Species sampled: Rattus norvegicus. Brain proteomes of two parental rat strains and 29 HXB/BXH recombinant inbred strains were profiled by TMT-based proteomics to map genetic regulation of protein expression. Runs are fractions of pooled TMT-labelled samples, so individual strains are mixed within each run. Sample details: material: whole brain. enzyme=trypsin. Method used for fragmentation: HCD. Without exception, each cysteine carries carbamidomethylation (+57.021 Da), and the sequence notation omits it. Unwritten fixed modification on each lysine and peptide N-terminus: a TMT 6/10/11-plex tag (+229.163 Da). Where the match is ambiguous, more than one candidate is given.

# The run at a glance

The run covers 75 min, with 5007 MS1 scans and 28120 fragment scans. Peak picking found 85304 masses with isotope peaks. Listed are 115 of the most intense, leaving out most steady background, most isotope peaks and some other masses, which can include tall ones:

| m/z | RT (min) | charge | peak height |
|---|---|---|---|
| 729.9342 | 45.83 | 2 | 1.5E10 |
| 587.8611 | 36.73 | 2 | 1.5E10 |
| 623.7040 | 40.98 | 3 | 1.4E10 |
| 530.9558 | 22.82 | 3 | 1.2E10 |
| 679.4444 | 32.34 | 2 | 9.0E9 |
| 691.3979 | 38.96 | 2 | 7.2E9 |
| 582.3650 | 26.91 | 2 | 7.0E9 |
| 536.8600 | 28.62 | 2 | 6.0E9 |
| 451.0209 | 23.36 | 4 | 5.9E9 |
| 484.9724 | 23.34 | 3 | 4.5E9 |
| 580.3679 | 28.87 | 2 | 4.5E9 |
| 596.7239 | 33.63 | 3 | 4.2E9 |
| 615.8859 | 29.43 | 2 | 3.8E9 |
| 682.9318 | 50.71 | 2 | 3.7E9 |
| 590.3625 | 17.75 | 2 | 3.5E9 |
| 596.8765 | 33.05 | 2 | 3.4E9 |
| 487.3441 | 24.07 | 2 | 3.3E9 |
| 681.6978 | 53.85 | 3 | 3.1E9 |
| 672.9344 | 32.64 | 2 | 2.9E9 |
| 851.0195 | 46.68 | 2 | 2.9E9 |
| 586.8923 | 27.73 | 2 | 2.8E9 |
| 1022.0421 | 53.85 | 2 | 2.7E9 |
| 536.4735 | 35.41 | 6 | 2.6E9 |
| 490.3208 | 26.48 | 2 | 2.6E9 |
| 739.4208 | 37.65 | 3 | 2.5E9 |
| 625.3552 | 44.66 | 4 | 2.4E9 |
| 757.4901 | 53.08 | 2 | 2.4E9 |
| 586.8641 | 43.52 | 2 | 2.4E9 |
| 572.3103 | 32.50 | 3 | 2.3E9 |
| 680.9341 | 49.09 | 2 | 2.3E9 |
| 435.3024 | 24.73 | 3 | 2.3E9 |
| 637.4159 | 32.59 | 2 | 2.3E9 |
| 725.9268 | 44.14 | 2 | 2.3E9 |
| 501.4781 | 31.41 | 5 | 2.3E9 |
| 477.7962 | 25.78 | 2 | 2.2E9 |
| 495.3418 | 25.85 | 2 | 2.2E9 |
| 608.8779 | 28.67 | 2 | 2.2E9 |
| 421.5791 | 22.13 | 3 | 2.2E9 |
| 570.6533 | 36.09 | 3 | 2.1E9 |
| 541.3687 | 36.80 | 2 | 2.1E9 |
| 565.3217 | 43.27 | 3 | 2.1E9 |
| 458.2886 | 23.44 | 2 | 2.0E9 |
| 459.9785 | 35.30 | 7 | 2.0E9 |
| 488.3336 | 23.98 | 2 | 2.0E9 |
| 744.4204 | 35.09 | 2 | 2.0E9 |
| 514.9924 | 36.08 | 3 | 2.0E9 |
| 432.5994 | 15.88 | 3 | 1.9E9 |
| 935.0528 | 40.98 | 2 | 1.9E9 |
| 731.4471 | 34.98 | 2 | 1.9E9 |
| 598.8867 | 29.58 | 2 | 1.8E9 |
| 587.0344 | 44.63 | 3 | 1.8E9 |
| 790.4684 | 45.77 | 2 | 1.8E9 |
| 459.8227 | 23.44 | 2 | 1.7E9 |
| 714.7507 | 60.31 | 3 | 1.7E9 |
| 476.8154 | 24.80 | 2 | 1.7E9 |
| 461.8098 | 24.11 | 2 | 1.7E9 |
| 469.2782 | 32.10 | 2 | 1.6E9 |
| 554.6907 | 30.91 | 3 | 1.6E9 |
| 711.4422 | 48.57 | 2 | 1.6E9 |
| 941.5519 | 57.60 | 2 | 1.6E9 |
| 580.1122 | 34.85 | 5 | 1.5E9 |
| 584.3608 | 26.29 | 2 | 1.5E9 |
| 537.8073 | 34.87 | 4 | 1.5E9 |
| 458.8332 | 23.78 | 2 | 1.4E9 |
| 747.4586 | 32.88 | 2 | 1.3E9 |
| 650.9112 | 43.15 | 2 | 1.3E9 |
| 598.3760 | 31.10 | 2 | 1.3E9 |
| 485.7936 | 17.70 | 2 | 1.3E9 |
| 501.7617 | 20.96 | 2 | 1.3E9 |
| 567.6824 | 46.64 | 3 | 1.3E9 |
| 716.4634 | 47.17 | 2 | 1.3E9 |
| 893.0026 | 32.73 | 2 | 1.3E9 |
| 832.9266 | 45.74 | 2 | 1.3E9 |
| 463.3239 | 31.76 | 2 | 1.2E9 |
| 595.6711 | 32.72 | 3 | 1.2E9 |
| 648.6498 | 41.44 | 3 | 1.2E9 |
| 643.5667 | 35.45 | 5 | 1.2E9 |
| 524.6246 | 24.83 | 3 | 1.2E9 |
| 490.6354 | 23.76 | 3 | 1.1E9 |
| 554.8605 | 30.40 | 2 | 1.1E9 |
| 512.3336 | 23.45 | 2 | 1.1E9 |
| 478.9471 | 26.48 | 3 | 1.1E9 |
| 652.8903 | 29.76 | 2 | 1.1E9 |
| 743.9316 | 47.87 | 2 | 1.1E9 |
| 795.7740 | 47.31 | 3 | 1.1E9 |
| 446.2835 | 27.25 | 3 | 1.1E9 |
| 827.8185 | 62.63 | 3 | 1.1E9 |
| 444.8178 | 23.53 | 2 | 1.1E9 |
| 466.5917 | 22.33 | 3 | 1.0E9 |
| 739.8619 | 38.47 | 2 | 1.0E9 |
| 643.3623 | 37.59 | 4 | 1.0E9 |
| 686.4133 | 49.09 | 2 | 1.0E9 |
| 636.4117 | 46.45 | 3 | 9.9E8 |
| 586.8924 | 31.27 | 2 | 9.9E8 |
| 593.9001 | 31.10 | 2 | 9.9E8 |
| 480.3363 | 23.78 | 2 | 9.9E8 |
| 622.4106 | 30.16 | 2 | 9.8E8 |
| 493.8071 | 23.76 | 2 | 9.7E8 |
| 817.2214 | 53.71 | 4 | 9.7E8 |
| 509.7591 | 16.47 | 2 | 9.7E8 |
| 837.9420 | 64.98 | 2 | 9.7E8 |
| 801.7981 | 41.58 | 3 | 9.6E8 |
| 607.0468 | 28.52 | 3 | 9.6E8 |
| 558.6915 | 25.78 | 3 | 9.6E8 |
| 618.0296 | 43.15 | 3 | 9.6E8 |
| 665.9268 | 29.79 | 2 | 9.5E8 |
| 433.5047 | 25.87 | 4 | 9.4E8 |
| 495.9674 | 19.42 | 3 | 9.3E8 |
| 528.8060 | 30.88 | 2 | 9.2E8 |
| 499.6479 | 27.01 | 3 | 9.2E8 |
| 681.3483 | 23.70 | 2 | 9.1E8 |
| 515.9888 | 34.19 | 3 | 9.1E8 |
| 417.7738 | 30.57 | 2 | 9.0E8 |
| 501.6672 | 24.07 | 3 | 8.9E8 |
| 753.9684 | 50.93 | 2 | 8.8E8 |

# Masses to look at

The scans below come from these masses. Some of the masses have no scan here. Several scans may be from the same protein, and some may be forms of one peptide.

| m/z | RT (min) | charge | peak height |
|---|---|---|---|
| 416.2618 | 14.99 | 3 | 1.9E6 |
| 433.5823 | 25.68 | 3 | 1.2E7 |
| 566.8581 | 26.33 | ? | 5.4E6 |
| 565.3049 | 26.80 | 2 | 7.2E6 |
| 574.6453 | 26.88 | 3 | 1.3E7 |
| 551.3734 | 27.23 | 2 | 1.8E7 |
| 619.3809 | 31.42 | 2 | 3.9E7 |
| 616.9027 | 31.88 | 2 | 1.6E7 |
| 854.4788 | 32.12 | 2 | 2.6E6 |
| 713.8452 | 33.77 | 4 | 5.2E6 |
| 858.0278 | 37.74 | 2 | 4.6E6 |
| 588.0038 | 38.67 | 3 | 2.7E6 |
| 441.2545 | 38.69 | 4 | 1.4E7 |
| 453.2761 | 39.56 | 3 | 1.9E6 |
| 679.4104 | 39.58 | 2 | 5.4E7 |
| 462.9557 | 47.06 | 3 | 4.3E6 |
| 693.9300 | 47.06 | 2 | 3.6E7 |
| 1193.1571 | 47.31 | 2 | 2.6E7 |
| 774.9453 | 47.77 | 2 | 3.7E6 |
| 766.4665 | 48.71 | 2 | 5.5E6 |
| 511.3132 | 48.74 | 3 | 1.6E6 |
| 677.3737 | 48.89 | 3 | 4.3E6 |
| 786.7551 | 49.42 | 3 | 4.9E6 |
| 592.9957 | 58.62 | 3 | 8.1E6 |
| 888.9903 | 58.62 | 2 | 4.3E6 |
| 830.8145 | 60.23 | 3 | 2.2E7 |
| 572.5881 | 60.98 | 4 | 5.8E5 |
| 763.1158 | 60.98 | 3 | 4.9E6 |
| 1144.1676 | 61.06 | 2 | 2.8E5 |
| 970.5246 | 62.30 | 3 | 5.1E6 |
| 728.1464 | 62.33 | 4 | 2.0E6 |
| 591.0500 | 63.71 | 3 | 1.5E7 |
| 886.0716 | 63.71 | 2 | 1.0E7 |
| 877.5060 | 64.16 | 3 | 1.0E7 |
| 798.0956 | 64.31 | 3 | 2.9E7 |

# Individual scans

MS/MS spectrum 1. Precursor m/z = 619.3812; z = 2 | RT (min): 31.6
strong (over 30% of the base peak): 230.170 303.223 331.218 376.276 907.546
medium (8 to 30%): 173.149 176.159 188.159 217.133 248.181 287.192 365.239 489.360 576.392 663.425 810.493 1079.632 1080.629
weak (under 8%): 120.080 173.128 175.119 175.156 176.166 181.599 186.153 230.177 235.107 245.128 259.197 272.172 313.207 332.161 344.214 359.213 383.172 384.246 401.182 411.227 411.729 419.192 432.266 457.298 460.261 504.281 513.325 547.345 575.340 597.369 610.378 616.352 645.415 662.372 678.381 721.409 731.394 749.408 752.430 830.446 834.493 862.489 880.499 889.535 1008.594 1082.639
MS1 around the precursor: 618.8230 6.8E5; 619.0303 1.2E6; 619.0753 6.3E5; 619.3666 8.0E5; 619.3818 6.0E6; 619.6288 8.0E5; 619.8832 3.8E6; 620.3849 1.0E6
Peptide candidates:
1. TPFSSIK | 95%
From: Plasma kallikrein (Klkb1, P14272)
Fragment assignments:
  376.28 y1
  489.36 y2
  576.39 y3
  663.43 y4
  810.49 y5
  907.55 y6
  331.22 b1
  575.34 b3
  662.37 b4
  749.41 b5
  862.49 b6
  645.42 y4-H2O
  889.54 y6-H2O
  731.39 b5-H2O
  303.22 a1
  547.35 a3
  721.41 a5
  834.49 a6
  610.38 prec-H2O++
  217.13 int PF-CO
  235.11 int FS
  245.13 int PF
  332.16 int PFS
  419.19 int PFSS
  120.08 imm. F
  230.17 tag ion

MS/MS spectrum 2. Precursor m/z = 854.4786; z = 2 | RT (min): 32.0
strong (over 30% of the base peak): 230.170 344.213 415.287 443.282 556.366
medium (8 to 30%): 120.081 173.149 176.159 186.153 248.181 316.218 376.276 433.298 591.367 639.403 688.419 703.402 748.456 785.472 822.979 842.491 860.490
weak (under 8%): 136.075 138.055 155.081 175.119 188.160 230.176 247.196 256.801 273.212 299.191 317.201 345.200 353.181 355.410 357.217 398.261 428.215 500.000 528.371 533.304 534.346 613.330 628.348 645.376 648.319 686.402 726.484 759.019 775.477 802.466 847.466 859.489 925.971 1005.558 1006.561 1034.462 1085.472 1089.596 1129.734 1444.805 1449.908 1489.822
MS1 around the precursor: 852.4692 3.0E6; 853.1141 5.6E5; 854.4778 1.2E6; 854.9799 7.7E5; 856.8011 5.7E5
Peptide candidates:
1. NVLM(+15.99)YGPPGTGK | 99%
From: ATPase family AAA domain-containing protein 3A (Atad3a, Q3KRE0)
Fragment assignments:
  376.28 y1
  433.30 y2
  534.35 y3
  591.37 y4
  688.42 y5
  785.47 y6
  842.49 y7
  1005.56 y8
  344.21 b1
  443.28 b2
  556.37 b3
  703.40 b4
  639.40 b4-CH4SO
  802.47 b5-CH4SO
  859.49 b6-CH4SO
  316.22 a1
  415.29 a2
  528.37 a3
  155.08 int GP
  353.18 int PPGT
  136.08 imm. Y
  230.17 tag ion

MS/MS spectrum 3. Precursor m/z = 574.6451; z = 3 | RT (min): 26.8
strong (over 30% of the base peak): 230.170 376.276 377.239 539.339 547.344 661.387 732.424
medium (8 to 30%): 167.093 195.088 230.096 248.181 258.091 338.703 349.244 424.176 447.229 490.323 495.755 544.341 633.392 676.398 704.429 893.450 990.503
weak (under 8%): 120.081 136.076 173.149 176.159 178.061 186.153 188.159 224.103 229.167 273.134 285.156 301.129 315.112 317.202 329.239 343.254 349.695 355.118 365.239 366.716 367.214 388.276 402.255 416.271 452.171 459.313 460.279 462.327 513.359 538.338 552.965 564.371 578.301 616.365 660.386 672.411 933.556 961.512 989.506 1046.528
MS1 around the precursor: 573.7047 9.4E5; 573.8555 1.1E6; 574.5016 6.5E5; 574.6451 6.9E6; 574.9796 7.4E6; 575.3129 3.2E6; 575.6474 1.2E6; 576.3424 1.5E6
Peptide candidates:
1. FLGNAPCGHYK | 99%
From: Large ribosomal subunit protein mL46 (Mrpl46, Q5RK00)
Fragment assignments:
  376.28 y1
  539.34 y2
  676.40 y3
  338.70 y3++
  367.21 y4++
  893.45 y5
  447.23 y5++
  990.50 y6
  495.76 y6++
  377.24 b1
  490.32 b2
  547.34 b3
  661.39 b4
  732.42 b5
  989.51 b7
  1046.53 b8
  349.24 a1
  462.33 a2
  633.39 a4
  704.43 a5
  961.51 a7
  167.09 int GH-CO
  195.09 int GH
  230.10 int PC-CO
  258.09 int PC
  273.13 int HY-CO
  285.16 int LGN
  301.13 int HY
  315.11 int PCG
  355.12 int CGH
  452.17 int PCGH
  120.08 imm. F
  136.08 imm. Y
  230.17 tag ion

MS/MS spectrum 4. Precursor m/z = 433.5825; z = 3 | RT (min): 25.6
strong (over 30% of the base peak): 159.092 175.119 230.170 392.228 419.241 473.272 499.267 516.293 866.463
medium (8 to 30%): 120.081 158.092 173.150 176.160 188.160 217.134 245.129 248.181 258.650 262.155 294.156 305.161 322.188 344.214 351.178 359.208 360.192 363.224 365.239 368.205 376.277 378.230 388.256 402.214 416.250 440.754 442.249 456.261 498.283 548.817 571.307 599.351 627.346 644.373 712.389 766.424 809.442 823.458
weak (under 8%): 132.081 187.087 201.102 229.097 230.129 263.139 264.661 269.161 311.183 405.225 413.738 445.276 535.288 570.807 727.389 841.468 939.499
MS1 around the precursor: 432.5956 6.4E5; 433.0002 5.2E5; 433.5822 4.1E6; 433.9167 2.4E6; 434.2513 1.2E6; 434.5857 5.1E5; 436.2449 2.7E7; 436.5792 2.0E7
Peptide candidates:
1. WGPGRPPFR | 99%
From: Syntaxin binding protein 5L (Stxbp5l, D3ZU84)
Fragment assignments:
  175.12 y1
  322.19 y2
  419.24 y3
  516.29 y4
  258.65 y4++
  413.74 y7++
  442.25 y8++
  416.25 b1
  473.27 b2
  627.35 b4
  392.23 b5++
  440.75 b6++
  158.09 y1-NH3
  305.16 y2-NH3
  402.21 y3-NH3
  498.28 y4-H2O
  499.27 y4-NH3
  712.39 y6-NH3
  809.44 y7-NH3
  405.23 y7-NH3++
  866.46 y8-NH3
  766.42 b5-NH3
  388.26 a1
  445.28 a2
  599.35 a4
  217.13 int PF-CO
  245.13 int PF
  311.18 int PGR
  368.21 int GPGR
  120.08 imm. F
  159.09 imm. W
  230.17 tag ion

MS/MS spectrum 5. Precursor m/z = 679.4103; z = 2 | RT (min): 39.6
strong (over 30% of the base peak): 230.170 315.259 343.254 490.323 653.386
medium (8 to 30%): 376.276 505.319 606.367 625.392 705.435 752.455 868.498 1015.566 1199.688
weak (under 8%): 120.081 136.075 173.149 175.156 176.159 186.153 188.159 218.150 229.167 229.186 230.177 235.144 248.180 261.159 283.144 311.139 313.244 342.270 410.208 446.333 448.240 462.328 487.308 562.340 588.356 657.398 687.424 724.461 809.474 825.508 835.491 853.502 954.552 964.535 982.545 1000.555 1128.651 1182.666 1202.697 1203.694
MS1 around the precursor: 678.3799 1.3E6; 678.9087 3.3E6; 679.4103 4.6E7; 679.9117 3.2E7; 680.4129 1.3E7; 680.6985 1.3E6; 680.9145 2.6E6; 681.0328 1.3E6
Peptide candidates:
1. IFYVTEK | 99%
From: Phosphatidylinositol transfer protein, cytoplasmic 1 (Pitpnc1, A0A8I6A182)
Fragment assignments:
  376.28 y1
  505.32 y2
  606.37 y3
  705.44 y4
  868.50 y5
  1015.57 y6
  343.25 b1
  490.32 b2
  653.39 b3
  752.46 b4
  853.50 b5
  982.55 b6
  487.31 y2-H2O
  588.36 y3-H2O
  687.42 y4-H2O
  835.49 b5-H2O
  964.54 b6-H2O
  315.26 a1
  462.33 a2
  625.39 a3
  724.46 a4
  825.51 a5
  954.55 a6
  283.14 int FY-CO
  311.14 int FY
  410.21 int FYV
  120.08 imm. F
  136.08 imm. Y
  230.17 tag ion

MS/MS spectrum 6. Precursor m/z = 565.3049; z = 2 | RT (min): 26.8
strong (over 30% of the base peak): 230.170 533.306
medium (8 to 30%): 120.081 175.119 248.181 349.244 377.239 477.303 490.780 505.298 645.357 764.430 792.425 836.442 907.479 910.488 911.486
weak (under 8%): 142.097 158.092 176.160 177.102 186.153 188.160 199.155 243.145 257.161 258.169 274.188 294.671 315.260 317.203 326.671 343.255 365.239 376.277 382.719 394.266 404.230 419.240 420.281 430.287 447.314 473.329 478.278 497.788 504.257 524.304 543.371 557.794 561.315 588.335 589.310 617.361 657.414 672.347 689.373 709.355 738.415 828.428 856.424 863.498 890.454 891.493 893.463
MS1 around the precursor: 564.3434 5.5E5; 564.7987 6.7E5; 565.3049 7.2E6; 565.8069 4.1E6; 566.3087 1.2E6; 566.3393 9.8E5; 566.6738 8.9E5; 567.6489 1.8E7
Peptide candidates:
1. FQM(+15.99)GFVR | 99%
From: Rho guanine nucleotide exchange factor 9 (Arhgef9, Q9QX73)
Fragment assignments:
  175.12 y1
  274.19 y2
  478.28 y4
  377.24 b1
  505.30 b2
  709.36 b4
  856.42 b5
  158.09 y1-NH3
  257.16 y2-NH3
  404.23 y3-NH3
  561.32 y5-CH4SO
  689.37 y6-CH4SO
  588.34 b3-CH4SO
  645.36 b4-CH4SO
  792.43 b5-CH4SO
  891.49 b6-CH4SO
  349.24 a1
  477.30 a2
  828.43 a5
  533.31 prec-CH4SO++
  120.08 imm. F
  230.17 tag ion

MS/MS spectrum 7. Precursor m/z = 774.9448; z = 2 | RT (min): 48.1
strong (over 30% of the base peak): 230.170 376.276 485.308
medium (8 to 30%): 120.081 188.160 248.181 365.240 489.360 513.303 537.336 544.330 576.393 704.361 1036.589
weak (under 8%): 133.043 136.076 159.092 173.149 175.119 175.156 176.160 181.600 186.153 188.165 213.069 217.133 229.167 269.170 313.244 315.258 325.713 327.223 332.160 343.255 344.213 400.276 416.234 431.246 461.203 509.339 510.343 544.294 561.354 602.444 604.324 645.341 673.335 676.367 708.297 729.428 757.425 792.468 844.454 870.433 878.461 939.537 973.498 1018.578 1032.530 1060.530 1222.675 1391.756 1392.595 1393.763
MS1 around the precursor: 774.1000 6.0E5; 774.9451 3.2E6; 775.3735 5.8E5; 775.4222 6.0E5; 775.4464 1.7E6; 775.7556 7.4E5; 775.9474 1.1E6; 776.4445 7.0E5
Peptide candidates:
1. PWPFSESIK | 99%
From: Autophagy related 2B (Atg2b, F1MAF8)
Fragment assignments:
  376.28 y1
  489.36 y2
  576.39 y3
  792.47 y5
  939.54 y6
  1036.59 y7
  1222.68 y8
  327.22 b1
  513.30 b2
  757.43 b4
  844.45 b5
  973.50 b6
  1060.53 b7
  344.21 y4-H2O++
  1018.58 y7-H2O
  485.31 a2
  729.43 a4
  1032.53 a7
  332.16 int PFS
  461.20 int PFSE
  120.08 imm. F
  159.09 imm. W
  230.17 tag ion

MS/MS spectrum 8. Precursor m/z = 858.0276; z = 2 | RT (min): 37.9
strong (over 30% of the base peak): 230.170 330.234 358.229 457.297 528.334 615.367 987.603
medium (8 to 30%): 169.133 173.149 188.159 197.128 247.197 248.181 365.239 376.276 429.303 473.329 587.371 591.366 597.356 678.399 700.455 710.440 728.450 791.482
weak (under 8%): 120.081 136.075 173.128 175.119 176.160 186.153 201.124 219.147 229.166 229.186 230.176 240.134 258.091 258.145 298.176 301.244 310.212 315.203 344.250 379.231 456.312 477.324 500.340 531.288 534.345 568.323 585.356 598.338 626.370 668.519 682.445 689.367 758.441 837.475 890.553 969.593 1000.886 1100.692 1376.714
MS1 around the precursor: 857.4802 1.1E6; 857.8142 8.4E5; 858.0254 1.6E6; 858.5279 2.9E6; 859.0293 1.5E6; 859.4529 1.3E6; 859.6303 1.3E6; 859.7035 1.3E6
Peptide candidates:
1. QVASIPVLSGGTK | 99%
From: Vacuolar protein sorting 13 homolog C (Vps13c, A0A8I5ZMR7)
Fragment assignments:
  376.28 y1
  477.32 y2
  534.35 y3
  591.37 y4
  678.40 y5
  791.48 y6
  890.55 y7
  987.60 y8
  1100.69 y9
  358.23 b1
  457.30 b2
  528.33 b3
  615.37 b4
  728.45 b5
  969.59 y8-H2O
  585.36 y10-H2O++
  597.36 b4-H2O
  598.34 b4-NH3
  710.44 b5-H2O
  330.23 a1
  429.30 a2
  500.34 a3
  587.37 a4
  700.46 a5
  169.13 int PV-CO
  173.13 int SI-CO
  197.13 int PV
  201.12 int SI
  240.13 int VAS-H2O
  258.15 int VAS
  298.18 int SIP
  310.21 int IPV
  230.17 tag ion

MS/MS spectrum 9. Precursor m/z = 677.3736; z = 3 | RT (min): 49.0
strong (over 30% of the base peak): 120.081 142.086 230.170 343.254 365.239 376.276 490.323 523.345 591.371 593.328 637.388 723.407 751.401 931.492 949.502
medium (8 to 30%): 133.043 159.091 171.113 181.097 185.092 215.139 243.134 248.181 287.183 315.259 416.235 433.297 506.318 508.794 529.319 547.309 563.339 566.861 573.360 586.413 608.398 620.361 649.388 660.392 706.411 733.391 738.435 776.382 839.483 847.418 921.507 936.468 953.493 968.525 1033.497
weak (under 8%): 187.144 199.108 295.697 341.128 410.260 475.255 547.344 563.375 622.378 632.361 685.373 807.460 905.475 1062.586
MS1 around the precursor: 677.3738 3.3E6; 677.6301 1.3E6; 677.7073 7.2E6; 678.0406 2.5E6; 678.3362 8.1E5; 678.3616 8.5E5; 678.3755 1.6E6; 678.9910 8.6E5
Peptide candidates:
1. LFTCPTLETTNFK | 99%
From: Vacuolar protein sorting-associated protein 26C (Vps26c, A0A8I6A9V7)
Fragment assignments:
  376.28 y1
  523.35 y2
  637.39 y3
  738.44 y4
  839.48 y5
  968.53 y6
  343.25 b1
  490.32 b2
  591.37 b3
  751.40 b4
  949.50 b6
  1062.59 b7
  506.32 y2-NH3
  620.36 y3-NH3
  573.36 b3-H2O
  733.39 b4-H2O
  931.49 b6-H2O
  315.26 a1
  563.38 a3
  723.41 a4
  921.51 a6
  171.11 int PT-CO
  181.10 int PT-H2O
  187.14 int TL-CO
  199.11 int PT
  215.14 int TL
  243.13 int LE
  120.08 imm. F
  133.04 imm. C(cam)
  230.17 tag ion

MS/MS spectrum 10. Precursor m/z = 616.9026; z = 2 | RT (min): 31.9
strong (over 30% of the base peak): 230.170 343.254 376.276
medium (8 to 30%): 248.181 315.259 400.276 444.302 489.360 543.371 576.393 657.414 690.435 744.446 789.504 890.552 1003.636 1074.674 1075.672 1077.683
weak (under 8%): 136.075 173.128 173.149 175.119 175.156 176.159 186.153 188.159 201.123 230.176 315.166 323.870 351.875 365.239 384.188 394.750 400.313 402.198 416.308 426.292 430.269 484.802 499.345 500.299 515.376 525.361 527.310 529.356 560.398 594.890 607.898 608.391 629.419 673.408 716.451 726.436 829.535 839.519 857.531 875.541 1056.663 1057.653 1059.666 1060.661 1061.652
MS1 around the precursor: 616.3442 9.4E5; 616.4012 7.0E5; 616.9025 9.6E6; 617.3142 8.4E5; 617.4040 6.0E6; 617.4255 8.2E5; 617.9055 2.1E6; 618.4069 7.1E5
Peptide candidates:
1. LTVNSLK | 99%
From: Neural cell adhesion molecule L1-like protein (Chl1, M0RC17)
Fragment assignments:
  376.28 y1
  489.36 y2
  576.39 y3
  690.44 y4
  789.50 y5
  890.55 y6
  343.25 b1
  444.30 b2
  543.37 b3
  657.41 b4
  744.45 b5
  857.53 b6
  673.41 y4-NH3
  426.29 b2-H2O
  525.36 b3-H2O
  726.44 b5-H2O
  839.52 b6-H2O
  315.26 a1
  416.31 a2
  515.38 a3
  629.42 a4
  716.45 a5
  829.54 a6
  607.90 prec-H2O++
  608.39 prec-NH3++
  173.13 int TV-CO
  201.12 int TV
  315.17 int TVN
  402.20 int TVNS
  230.17 tag ion

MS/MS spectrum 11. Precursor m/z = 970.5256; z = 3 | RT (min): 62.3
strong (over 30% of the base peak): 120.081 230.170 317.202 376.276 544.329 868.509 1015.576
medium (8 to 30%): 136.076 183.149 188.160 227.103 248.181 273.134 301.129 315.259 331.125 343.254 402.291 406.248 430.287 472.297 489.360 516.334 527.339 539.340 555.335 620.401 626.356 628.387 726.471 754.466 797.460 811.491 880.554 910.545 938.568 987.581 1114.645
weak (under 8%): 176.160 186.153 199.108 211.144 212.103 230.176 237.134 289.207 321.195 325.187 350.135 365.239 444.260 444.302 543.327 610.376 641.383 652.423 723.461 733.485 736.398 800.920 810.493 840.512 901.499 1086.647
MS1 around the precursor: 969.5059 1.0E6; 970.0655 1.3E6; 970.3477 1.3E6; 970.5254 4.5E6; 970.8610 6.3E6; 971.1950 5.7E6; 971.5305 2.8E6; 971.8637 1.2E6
Peptide candidates:
1. SINPLGGFVHYGEVTNDFIMLK | 99%
From: Large ribosomal subunit protein uL3 (Rpl3, P21531)
Fragment assignments:
  376.28 y1
  489.36 y2
  620.40 y3
  733.49 y4
  880.55 y5
  317.20 b1
  430.29 b2
  544.33 b3
  641.38 b4
  754.47 b5
  811.49 b6
  868.51 b7
  1015.58 b8
  1114.65 b9
  626.36 b10++
  736.40 b12++
  800.92 b13++
  289.21 a1
  402.29 a2
  516.33 a3
  726.47 a5
  840.51 a7
  987.58 a8
  1086.65 a9
  183.15 int PL-CO
  211.14 int PL
  212.10 int NP
  237.13 int VH
  273.13 int HY-CO
  301.13 int HY
  325.19 int INP
  331.13 int TND
  350.14 int YGE
  120.08 imm. F
  136.08 imm. Y
  230.17 tag ion

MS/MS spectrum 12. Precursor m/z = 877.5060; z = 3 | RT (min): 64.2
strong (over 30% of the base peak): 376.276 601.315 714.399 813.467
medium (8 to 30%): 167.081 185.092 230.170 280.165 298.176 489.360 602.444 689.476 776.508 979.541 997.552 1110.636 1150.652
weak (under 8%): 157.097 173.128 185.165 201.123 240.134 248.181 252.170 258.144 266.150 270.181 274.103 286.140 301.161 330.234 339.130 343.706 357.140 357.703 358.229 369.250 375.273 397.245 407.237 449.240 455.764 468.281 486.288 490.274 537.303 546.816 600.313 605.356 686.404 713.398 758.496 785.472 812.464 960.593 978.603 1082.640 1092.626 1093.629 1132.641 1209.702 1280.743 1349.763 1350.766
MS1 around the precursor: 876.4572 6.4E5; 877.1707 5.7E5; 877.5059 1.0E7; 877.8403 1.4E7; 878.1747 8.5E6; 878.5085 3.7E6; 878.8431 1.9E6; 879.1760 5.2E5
Peptide candidates:
1. QQDIVPSLVASIGDTTSSLLK | 99%
From: Vacuolar protein sorting 13 homolog C (Vps13c, A0A8I5ZMR7)
Fragment assignments:
  376.28 y1
  489.36 y2
  602.44 y3
  689.48 y4
  776.51 y5
  978.60 y7
  1093.63 y8
  1150.65 y9
  1350.77 y11
  358.23 b1
  486.29 b2
  601.32 b3
  714.40 b4
  813.47 b5
  997.55 b7
  1110.64 b8
  1209.70 b9
  1280.74 b10
  758.50 y5-H2O
  960.59 y7-H2O
  1132.64 y9-H2O
  468.28 b2-H2O
  979.54 b7-H2O
  1092.63 b8-H2O
  1349.76 b11-H2O
  330.23 a1
  686.40 a4
  785.47 a5
  1082.64 a8
  157.10 int PS-CO
  167.08 int PS-H2O
  173.13 int SL-CO
  185.09 int PS
  201.12 int SL
  240.13 int VAS-H2O
  258.14 int VAS
  274.10 int GDT
  280.17 int PSL-H2O
  286.14 int IGD
  298.18 int PSL
  397.25 int IVPS
  230.17 tag ion

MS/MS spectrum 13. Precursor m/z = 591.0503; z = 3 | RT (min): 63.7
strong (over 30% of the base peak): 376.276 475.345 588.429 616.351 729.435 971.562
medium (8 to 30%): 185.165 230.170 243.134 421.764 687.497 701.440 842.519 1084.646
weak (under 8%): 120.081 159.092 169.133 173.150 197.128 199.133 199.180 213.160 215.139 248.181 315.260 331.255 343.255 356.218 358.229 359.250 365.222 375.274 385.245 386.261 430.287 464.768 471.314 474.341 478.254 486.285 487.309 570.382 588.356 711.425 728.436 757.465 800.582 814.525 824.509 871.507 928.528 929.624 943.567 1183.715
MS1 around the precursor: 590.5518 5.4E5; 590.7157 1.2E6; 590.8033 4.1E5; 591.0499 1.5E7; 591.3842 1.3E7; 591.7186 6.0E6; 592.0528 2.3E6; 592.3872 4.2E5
Peptide candidates:
1. ISGEIIELVLVK | 99%
From: Vacuolar protein sorting 13 homolog C (Vps13c, A0A8I5ZMR7)
Fragment assignments:
  376.28 y1
  475.35 y2
  588.43 y3
  687.50 y4
  800.58 y5
  929.62 y6
  343.26 b1
  430.29 b2
  487.31 b3
  616.35 b4
  729.44 b5
  842.52 b6
  971.56 b7
  1084.65 b8
  1183.72 b9
  359.25 y1-NH3
  711.43 b5-H2O
  824.51 b6-H2O
  315.26 a1
  588.36 a4
  701.44 a5
  814.53 a6
  943.57 a7
  185.17 int LV-CO
  213.16 int LV
  215.14 int EI-CO
  243.13 int EI
  356.22 int EII
  230.17 tag ion

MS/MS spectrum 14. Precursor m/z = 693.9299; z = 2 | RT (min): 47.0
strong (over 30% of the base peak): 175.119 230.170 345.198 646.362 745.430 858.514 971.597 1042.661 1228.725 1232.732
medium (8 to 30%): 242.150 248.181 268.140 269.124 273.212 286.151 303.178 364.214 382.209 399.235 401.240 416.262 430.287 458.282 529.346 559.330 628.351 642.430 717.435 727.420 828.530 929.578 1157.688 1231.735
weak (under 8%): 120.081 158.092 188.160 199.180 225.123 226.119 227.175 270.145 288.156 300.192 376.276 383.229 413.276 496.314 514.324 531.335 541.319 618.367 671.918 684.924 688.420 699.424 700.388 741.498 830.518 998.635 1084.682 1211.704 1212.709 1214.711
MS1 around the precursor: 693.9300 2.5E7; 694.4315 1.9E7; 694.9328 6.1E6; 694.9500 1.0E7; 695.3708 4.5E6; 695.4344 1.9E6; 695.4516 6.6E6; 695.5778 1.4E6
Peptide candidates:
1. DLTSVLILQR | 99%
From: Spectrin beta chain (LOC314251, A6HCB4)
Fragment assignments:
  175.12 y1
  303.18 y2
  416.26 y3
  529.35 y4
  642.43 y5
  741.50 y6
  828.53 y7
  929.58 y8
  1042.66 y9
  345.20 b1
  458.28 b2
  559.33 b3
  646.36 b4
  745.43 b5
  858.51 b6
  971.60 b7
  1084.68 b8
  158.09 y1-NH3
  286.15 y2-NH3
  399.24 y3-NH3
  541.32 b3-H2O
  628.35 b4-H2O
  727.42 b5-H2O
  430.29 a2
  531.34 a3
  618.37 a4
  717.44 a5
  830.52 a6
  684.92 prec-H2O++
  199.18 int LI-CO
  227.18 int LI
  242.15 int LQ
  270.15 int TSV-H2O
  288.16 int TSV
  300.19 int SVL
  401.24 int LTSV
  413.28 int SVLI
  230.17 tag ion

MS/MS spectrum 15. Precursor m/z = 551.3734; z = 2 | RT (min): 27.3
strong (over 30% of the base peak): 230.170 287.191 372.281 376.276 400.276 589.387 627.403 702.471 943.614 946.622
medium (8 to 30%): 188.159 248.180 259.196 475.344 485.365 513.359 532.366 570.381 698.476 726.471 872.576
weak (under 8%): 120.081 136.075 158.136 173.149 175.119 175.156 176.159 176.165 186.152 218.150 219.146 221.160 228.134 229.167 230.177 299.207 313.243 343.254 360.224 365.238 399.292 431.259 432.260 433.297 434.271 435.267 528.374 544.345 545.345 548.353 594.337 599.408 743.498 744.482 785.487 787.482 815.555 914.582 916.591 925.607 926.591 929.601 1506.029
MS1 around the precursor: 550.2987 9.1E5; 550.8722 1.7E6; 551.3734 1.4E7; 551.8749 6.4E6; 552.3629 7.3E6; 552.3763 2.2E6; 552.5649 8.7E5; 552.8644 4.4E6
Peptide candidates:
1. GIIGGVK | 80%
2. GLIGGVK | 20%
From: Aromatic-L-amino-acid decarboxylase (Ddc, P14173)
Fragment assignments (best match):
  376.28 y1
  475.34 y2
  532.37 y3
  589.39 y4
  702.47 y5
  815.56 y6
  287.19 b1
  400.28 b2
  513.36 b3
  570.38 b4
  627.40 b5
  726.47 b6
  259.20 a1
  372.28 a2
  485.37 a3
  599.41 a5
  698.48 a6
  228.13 int IGG
  230.17 tag ion

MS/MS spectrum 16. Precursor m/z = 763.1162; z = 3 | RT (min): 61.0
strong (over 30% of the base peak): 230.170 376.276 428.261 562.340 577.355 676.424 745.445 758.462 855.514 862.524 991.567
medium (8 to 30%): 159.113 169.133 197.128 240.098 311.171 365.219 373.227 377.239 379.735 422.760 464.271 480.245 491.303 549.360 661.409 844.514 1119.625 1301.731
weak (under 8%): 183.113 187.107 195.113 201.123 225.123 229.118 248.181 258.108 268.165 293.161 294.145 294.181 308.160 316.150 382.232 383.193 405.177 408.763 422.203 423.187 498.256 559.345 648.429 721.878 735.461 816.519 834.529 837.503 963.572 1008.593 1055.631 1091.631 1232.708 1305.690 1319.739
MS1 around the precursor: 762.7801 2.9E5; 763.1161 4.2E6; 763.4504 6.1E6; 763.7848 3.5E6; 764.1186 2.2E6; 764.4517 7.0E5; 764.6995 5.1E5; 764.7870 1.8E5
Peptide candidates:
1. FSLVSVEQLSLPPVADK | 99%
From: Vacuolar protein sorting 13 homolog C (Vps13c, A0A8I5ZMR7)
Fragment assignments:
  376.28 y1
  491.30 y2
  562.34 y3
  661.41 y4
  758.46 y5
  379.74 y5++
  855.51 y6
  428.26 y6++
  1055.63 y8
  377.24 b1
  464.27 b2
  577.36 b3
  676.42 b4
  862.52 b6
  991.57 b7
  1119.63 b8
  1232.71 b9
  1319.74 b10
  837.50 y6-H2O
  559.35 b3-H2O
  745.45 b5-H2O
  844.51 b6-H2O
  1301.73 b10-H2O
  549.36 a3
  648.43 a4
  834.53 a6
  963.57 a7
  1091.63 a8
  159.11 int VS-CO
  169.13 int PV-CO
  183.11 int SL-H2O
  187.11 int VS
  195.11 int PP
  197.13 int PV
  201.12 int SL
  229.12 int VE
  240.10 int EQ-H2O
  258.11 int EQ
  268.17 int PVA
  294.18 int PPV
  316.15 int SVE
  365.22 int PPVA
  383.19 int PVAD
  480.25 int PPVAD
  230.17 tag ion

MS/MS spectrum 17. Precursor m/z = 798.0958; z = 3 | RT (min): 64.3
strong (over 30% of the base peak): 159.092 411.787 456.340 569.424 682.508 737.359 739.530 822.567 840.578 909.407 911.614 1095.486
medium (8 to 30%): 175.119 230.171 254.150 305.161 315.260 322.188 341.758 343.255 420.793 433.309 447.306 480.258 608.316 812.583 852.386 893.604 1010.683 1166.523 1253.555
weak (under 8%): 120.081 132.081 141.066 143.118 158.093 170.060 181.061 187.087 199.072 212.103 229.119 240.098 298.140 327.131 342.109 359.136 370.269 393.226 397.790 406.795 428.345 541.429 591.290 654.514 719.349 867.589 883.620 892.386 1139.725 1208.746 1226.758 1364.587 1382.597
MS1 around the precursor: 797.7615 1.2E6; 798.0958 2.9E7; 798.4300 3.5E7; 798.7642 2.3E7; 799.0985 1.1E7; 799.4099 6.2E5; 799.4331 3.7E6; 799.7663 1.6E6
Peptide candidates:
1. ILLLGTAVESAWGDEQSAFR | 99%
From: Gap junction alpha-1 protein (Gja1, P08050)
Fragment assignments:
  175.12 y1
  322.19 y2
  393.23 y3
  480.26 y4
  608.32 y5
  737.36 y6
  852.39 y7
  909.41 y8
  1095.49 y9
  1166.52 y10
  1253.56 y11
  1382.60 y12
  343.26 b1
  456.34 b2
  569.42 b3
  682.51 b4
  739.53 b5
  840.58 b6
  911.61 b7
  1010.68 b8
  1139.73 b9
  1226.76 b10
  158.09 y1-NH3
  305.16 y2-NH3
  591.29 y5-NH3
  719.35 y6-H2O
  892.39 y8-NH3
  1364.59 y12-H2O
  822.57 b6-H2O
  893.60 b7-H2O
  1208.75 b10-H2O
  315.26 a1
  428.35 a2
  541.43 a3
  654.51 a4
  812.58 a6
  883.62 a7
  229.12 int VE
  359.14 int WGD
  120.08 imm. F
  159.09 imm. W
  230.17 tag ion

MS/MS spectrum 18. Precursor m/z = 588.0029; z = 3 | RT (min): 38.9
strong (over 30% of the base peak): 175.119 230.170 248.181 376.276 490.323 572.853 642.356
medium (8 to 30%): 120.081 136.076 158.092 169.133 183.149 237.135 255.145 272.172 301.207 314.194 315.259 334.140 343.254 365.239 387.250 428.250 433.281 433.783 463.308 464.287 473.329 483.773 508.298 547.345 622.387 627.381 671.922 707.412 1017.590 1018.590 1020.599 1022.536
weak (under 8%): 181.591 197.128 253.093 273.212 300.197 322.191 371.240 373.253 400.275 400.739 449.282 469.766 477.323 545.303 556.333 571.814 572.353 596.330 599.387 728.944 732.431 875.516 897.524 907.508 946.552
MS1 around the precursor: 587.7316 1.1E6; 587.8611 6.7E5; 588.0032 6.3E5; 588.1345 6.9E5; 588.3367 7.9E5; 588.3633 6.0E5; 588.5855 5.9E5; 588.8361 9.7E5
Peptide candidates:
1. IFHIDTNALHVPR | 99%
From: Actin-like protein 6B (Actl6b, P86173)
Fragment assignments:
  175.12 y1
  272.17 y2
  371.24 y3
  508.30 y4
  907.51 y8
  1022.54 y9
  343.25 b1
  490.32 b2
  627.38 b3
  314.19 b3++
  428.25 b5++
  158.09 y1-NH3
  255.15 y2-NH3
  469.77 b6-H2O++
  315.26 a1
  599.39 a3
  120.08 imm. F
  230.17 tag ion

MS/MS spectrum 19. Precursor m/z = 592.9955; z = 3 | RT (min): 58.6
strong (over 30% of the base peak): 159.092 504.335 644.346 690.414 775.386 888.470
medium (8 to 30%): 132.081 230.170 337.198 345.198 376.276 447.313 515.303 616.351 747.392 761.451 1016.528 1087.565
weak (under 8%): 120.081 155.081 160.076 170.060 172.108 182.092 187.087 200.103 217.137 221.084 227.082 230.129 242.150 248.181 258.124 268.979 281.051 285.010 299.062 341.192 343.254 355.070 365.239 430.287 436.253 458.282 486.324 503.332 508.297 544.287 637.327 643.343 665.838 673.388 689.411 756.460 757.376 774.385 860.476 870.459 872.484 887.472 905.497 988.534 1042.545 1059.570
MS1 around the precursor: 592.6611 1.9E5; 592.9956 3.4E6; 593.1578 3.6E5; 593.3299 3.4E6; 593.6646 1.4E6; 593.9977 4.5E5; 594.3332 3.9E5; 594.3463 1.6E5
Peptide candidates:
1. DLGEMLQAWGAK | 99%
From: Coiled-coil domain-containing protein 22 (Ccdc22, P86182)
Fragment assignments:
  376.28 y1
  447.31 y2
  504.34 y3
  690.41 y4
  761.45 y5
  345.20 b1
  458.28 b2
  515.30 b3
  644.35 b4
  775.39 b5
  888.47 b6
  1016.53 b7
  1087.57 b8
  486.32 y3-H2O
  673.39 y4-NH3
  337.20 y4-NH3++
  872.48 y6-NH3
  757.38 b5-H2O
  870.46 b6-H2O
  430.29 a2
  616.35 a4
  747.39 a5
  860.48 a6
  988.53 a7
  1059.57 a8
  172.11 int QA-CO
  200.10 int QA
  230.13 int AW-CO
  242.15 int LQ
  258.12 int AW
  159.09 imm. W
  230.17 tag ion

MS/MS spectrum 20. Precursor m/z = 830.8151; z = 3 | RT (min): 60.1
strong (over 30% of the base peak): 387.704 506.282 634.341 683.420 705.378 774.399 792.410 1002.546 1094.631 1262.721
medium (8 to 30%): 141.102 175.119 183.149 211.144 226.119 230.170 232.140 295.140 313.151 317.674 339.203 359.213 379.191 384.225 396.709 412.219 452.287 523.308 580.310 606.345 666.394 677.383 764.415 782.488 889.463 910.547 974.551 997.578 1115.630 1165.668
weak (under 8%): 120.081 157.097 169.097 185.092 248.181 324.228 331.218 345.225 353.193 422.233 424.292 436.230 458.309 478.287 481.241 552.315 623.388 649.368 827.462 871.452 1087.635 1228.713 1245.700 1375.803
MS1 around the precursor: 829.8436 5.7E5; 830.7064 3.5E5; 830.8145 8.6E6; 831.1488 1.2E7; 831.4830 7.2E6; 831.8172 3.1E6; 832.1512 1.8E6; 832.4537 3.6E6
Peptide candidates:
1. EFQASPLLLPAPSQVPQLLGR | 99%
From: Coiled-coil domain-containing protein 22 (Ccdc22, P86182)
Fragment assignments:
  175.12 y1
  232.14 y2
  345.23 y3
  458.31 y4
  683.42 y6
  782.49 y7
  910.55 y8
  997.58 y9
  1094.63 y10
  1165.67 y11
  1262.72 y12
  1375.80 y13
  359.21 b1
  506.28 b2
  634.34 b3
  705.38 b4
  792.41 b5
  889.46 b6
  1002.55 b7
  1115.63 b8
  1228.71 b9
  666.39 y6-NH3
  1245.70 y12-NH3
  774.40 b5-H2O
  871.45 b6-H2O
  331.22 a1
  478.29 a2
  606.35 a3
  677.38 a4
  764.42 a5
  974.55 a7
  1087.64 a8
  141.10 int PA-CO
  157.10 int SP-CO
  169.10 int PA
  183.15 int PL-CO
  185.09 int SP
  211.14 int PL
  226.12 int PQ
  295.14 int PSQ-H2O
  313.15 int PSQ
  324.23 int PLL
  339.20 int PQL
  412.22 int PSQV
  452.29 int PQLL
  481.24 int PAPSQ
  580.31 int PAPSQV
  120.08 imm. F
  230.17 tag ion

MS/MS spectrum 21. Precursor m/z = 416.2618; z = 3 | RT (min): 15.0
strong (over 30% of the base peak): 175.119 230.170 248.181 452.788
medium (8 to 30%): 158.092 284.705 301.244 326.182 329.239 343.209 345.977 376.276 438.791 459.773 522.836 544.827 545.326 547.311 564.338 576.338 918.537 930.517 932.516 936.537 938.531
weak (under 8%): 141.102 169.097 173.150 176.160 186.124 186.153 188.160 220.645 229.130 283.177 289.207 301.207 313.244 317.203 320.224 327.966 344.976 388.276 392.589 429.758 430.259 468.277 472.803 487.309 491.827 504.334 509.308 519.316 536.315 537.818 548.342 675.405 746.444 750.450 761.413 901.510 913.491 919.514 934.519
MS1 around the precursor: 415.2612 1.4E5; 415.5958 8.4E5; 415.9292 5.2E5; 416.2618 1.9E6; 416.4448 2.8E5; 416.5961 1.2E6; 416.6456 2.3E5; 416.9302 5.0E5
Peptide candidates:
1. VSMKPAR | 80%
From: ubiquitinyl hydrolase 1 (Usp31, D3ZU27), if the peptide is right
Fragment assignments:
  175.12 y1
  343.21 y3
  918.54 y6
  459.77 y6++
  329.24 b1
  547.31 b3
  452.79 b4++
  158.09 y1-NH3
  229.13 y2-NH3
  326.18 y3-NH3
  901.51 y6-NH3
  301.24 a1
  388.28 a2
  519.32 a3
  576.34 int SMK
  230.17 tag ion

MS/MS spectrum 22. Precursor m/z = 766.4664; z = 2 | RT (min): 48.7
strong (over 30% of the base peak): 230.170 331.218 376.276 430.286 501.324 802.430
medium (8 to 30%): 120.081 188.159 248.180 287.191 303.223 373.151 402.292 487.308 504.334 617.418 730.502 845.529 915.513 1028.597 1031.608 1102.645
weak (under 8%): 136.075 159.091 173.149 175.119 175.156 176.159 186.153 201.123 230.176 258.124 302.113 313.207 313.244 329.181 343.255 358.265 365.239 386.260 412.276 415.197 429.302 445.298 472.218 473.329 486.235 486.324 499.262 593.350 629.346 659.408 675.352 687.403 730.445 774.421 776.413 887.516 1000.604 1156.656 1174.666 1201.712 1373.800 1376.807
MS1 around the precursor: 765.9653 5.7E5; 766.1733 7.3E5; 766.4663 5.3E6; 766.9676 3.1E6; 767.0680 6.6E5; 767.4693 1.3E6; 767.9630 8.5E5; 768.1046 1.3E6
Peptide candidates:
1. TVAWDLLQK | 99%
From: ubiquitinyl hydrolase 1 (Usp31, D3ZU27)
Fragment assignments:
  376.28 y1
  504.33 y2
  617.42 y3
  730.50 y4
  845.53 y5
  1031.61 y6
  1102.65 y7
  1201.71 y8
  331.22 b1
  430.29 b2
  501.32 b3
  687.40 b4
  802.43 b5
  915.51 b6
  1028.60 b7
  1156.66 b8
  358.27 y1-H2O
  486.32 y2-H2O
  487.31 y2-NH3
  412.28 b2-H2O
  303.22 a1
  402.29 a2
  473.33 a3
  659.41 a4
  887.52 a6
  1000.60 a7
  258.12 int AW
  302.11 int WD
  373.15 int AWD
  415.20 int WDL
  472.22 int VAWD
  486.24 int AWDL
  159.09 imm. W
  230.17 tag ion

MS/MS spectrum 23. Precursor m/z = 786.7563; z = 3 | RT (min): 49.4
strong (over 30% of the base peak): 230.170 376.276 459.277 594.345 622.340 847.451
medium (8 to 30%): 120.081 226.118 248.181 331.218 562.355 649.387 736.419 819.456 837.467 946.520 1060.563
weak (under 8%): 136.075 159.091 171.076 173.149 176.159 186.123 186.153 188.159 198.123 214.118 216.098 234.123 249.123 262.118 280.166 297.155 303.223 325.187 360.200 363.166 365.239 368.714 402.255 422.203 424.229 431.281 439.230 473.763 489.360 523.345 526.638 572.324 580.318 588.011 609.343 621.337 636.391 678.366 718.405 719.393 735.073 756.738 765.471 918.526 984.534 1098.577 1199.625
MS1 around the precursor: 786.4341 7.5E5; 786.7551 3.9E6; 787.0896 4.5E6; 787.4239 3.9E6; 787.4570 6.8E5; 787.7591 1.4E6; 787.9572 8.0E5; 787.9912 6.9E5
Peptide candidates:
1. TAGYPQVNVTNFTSSWK | 99%
From: Spectrin beta chain (LOC314251, A6HCB4)
Fragment assignments:
  376.28 y1
  562.36 y2
  649.39 y3
  736.42 y4
  368.71 y4++
  837.47 y5
  984.53 y6
  1098.58 y7
  1199.63 y8
  331.22 b1
  402.26 b2
  459.28 b3
  622.34 b4
  719.39 b5
  847.45 b6
  946.52 b7
  1060.56 b8
  718.41 y4-H2O
  360.20 y4-NH3++
  819.46 y5-H2O
  303.22 a1
  431.28 a3
  594.35 a4
  918.53 a7
  186.12 int VN-CO
  198.12 int PQ-CO
  214.12 int VN
  216.10 int TN
  226.12 int PQ
  234.12 int NF-CO
  249.12 int FT
  262.12 int NF
  325.19 int PQV
  363.17 int TNF
  439.23 int PQVN
  120.08 imm. F
  136.08 imm. Y
  159.09 imm. W
  230.17 tag ion

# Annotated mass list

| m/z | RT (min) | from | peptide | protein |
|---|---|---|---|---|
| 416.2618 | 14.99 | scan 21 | VSMKPAR (uncertain) | Usp31, if the peptide is right |
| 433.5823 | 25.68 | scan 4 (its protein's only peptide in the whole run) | WGPGRPPFR | Stxbp5l (rests on one peptide) |
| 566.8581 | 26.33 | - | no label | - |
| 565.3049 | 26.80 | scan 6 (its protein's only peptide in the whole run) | FQM(+15.99)GFVR | Arhgef9 (rests on one peptide) |
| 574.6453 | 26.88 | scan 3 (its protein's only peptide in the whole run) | FLGNAPCGHYK | Mrpl46 (rests on one peptide) |
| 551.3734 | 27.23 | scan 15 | GIIGGVK (I or L uncertain) | Ddc |
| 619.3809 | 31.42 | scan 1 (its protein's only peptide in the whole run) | TPFSSIK | Klkb1 (rests on one peptide) |
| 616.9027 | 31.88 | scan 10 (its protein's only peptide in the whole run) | LTVNSLK | Chl1 (rests on one peptide) |
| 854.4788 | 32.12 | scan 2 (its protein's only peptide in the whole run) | NVLM(+15.99)YGPPGTGK | Atad3a (rests on one peptide) |
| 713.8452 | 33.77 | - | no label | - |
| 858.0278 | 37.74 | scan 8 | QVASIPVLSGGTK | Vps13c |
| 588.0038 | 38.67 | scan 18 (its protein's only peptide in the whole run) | IFHIDTNALHVPR | Actl6b (rests on one peptide) |
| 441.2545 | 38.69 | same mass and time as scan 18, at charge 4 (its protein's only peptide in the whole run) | IFHIDTNALHVPR | Actl6b (rests on one peptide) |
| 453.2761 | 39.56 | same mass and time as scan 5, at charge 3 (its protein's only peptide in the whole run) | IFYVTEK | Pitpnc1 (rests on one peptide) |
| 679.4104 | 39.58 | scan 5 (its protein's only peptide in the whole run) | IFYVTEK | Pitpnc1 (rests on one peptide) |
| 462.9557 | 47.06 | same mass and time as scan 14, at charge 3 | DLTSVLILQR | Spectrin beta chain (A6HCB4) |
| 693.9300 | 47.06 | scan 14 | DLTSVLILQR | Spectrin beta chain (A6HCB4) |
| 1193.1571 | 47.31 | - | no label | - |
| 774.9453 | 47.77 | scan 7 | PWPFSESIK | Atg2b |
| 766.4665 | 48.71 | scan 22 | TVAWDLLQK | Usp31 |
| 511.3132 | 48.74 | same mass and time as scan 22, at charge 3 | TVAWDLLQK | Usp31 |
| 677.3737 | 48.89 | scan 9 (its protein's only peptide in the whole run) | LFTCPTLETTNFK | Vps26c (rests on one peptide) |
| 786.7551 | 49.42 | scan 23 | TAGYPQVNVTNFTSSWK | Spectrin beta chain (A6HCB4) |
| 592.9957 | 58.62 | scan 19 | DLGEMLQAWGAK | Ccdc22 |
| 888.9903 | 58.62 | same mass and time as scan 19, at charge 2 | DLGEMLQAWGAK | Ccdc22 |
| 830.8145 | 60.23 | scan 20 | EFQASPLLLPAPSQVPQLLGR | Ccdc22 |
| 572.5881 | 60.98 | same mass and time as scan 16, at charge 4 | FSLVSVEQLSLPPVADK | Vps13c |
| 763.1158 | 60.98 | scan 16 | FSLVSVEQLSLPPVADK | Vps13c |
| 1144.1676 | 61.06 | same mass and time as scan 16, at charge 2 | FSLVSVEQLSLPPVADK | Vps13c |
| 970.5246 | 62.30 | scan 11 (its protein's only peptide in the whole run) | SINPLGGFVHYGEVTNDFIMLK | Rpl3 (rests on one peptide) |
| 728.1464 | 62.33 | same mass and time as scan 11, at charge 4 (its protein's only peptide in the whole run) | SINPLGGFVHYGEVTNDFIMLK | Rpl3 (rests on one peptide) |
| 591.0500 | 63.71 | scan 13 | ISGEIIELVLVK | Vps13c |
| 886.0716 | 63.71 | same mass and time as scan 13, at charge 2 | ISGEIIELVLVK | Vps13c |
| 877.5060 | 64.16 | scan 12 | QQDIVPSLVASIGDTTSSLLK | Vps13c |
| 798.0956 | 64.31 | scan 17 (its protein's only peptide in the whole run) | ILLLGTAVESAWGDEQSAFR | Gja1 (rests on one peptide) |

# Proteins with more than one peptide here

- Scans 8, 12, 13 and 16: 4 peptides of Vacuolar protein sorting 13 homolog C (Vps13c, A0A8I5ZMR7). These scans cover residues 565-585, 822-834, 1764-1780 and 2678-2689 of its 3718 residues.
- Scans 14 and 23: 2 peptides of Spectrin beta chain (LOC314251, A6HCB4). These scans cover residues 187-203 and 668-677 of its 2347 residues.
- Scans 19 and 20: 2 peptides of Coiled-coil domain-containing protein 22 (Ccdc22, P86182). These scans cover residues 182-202 and 271-282 of its 627 residues.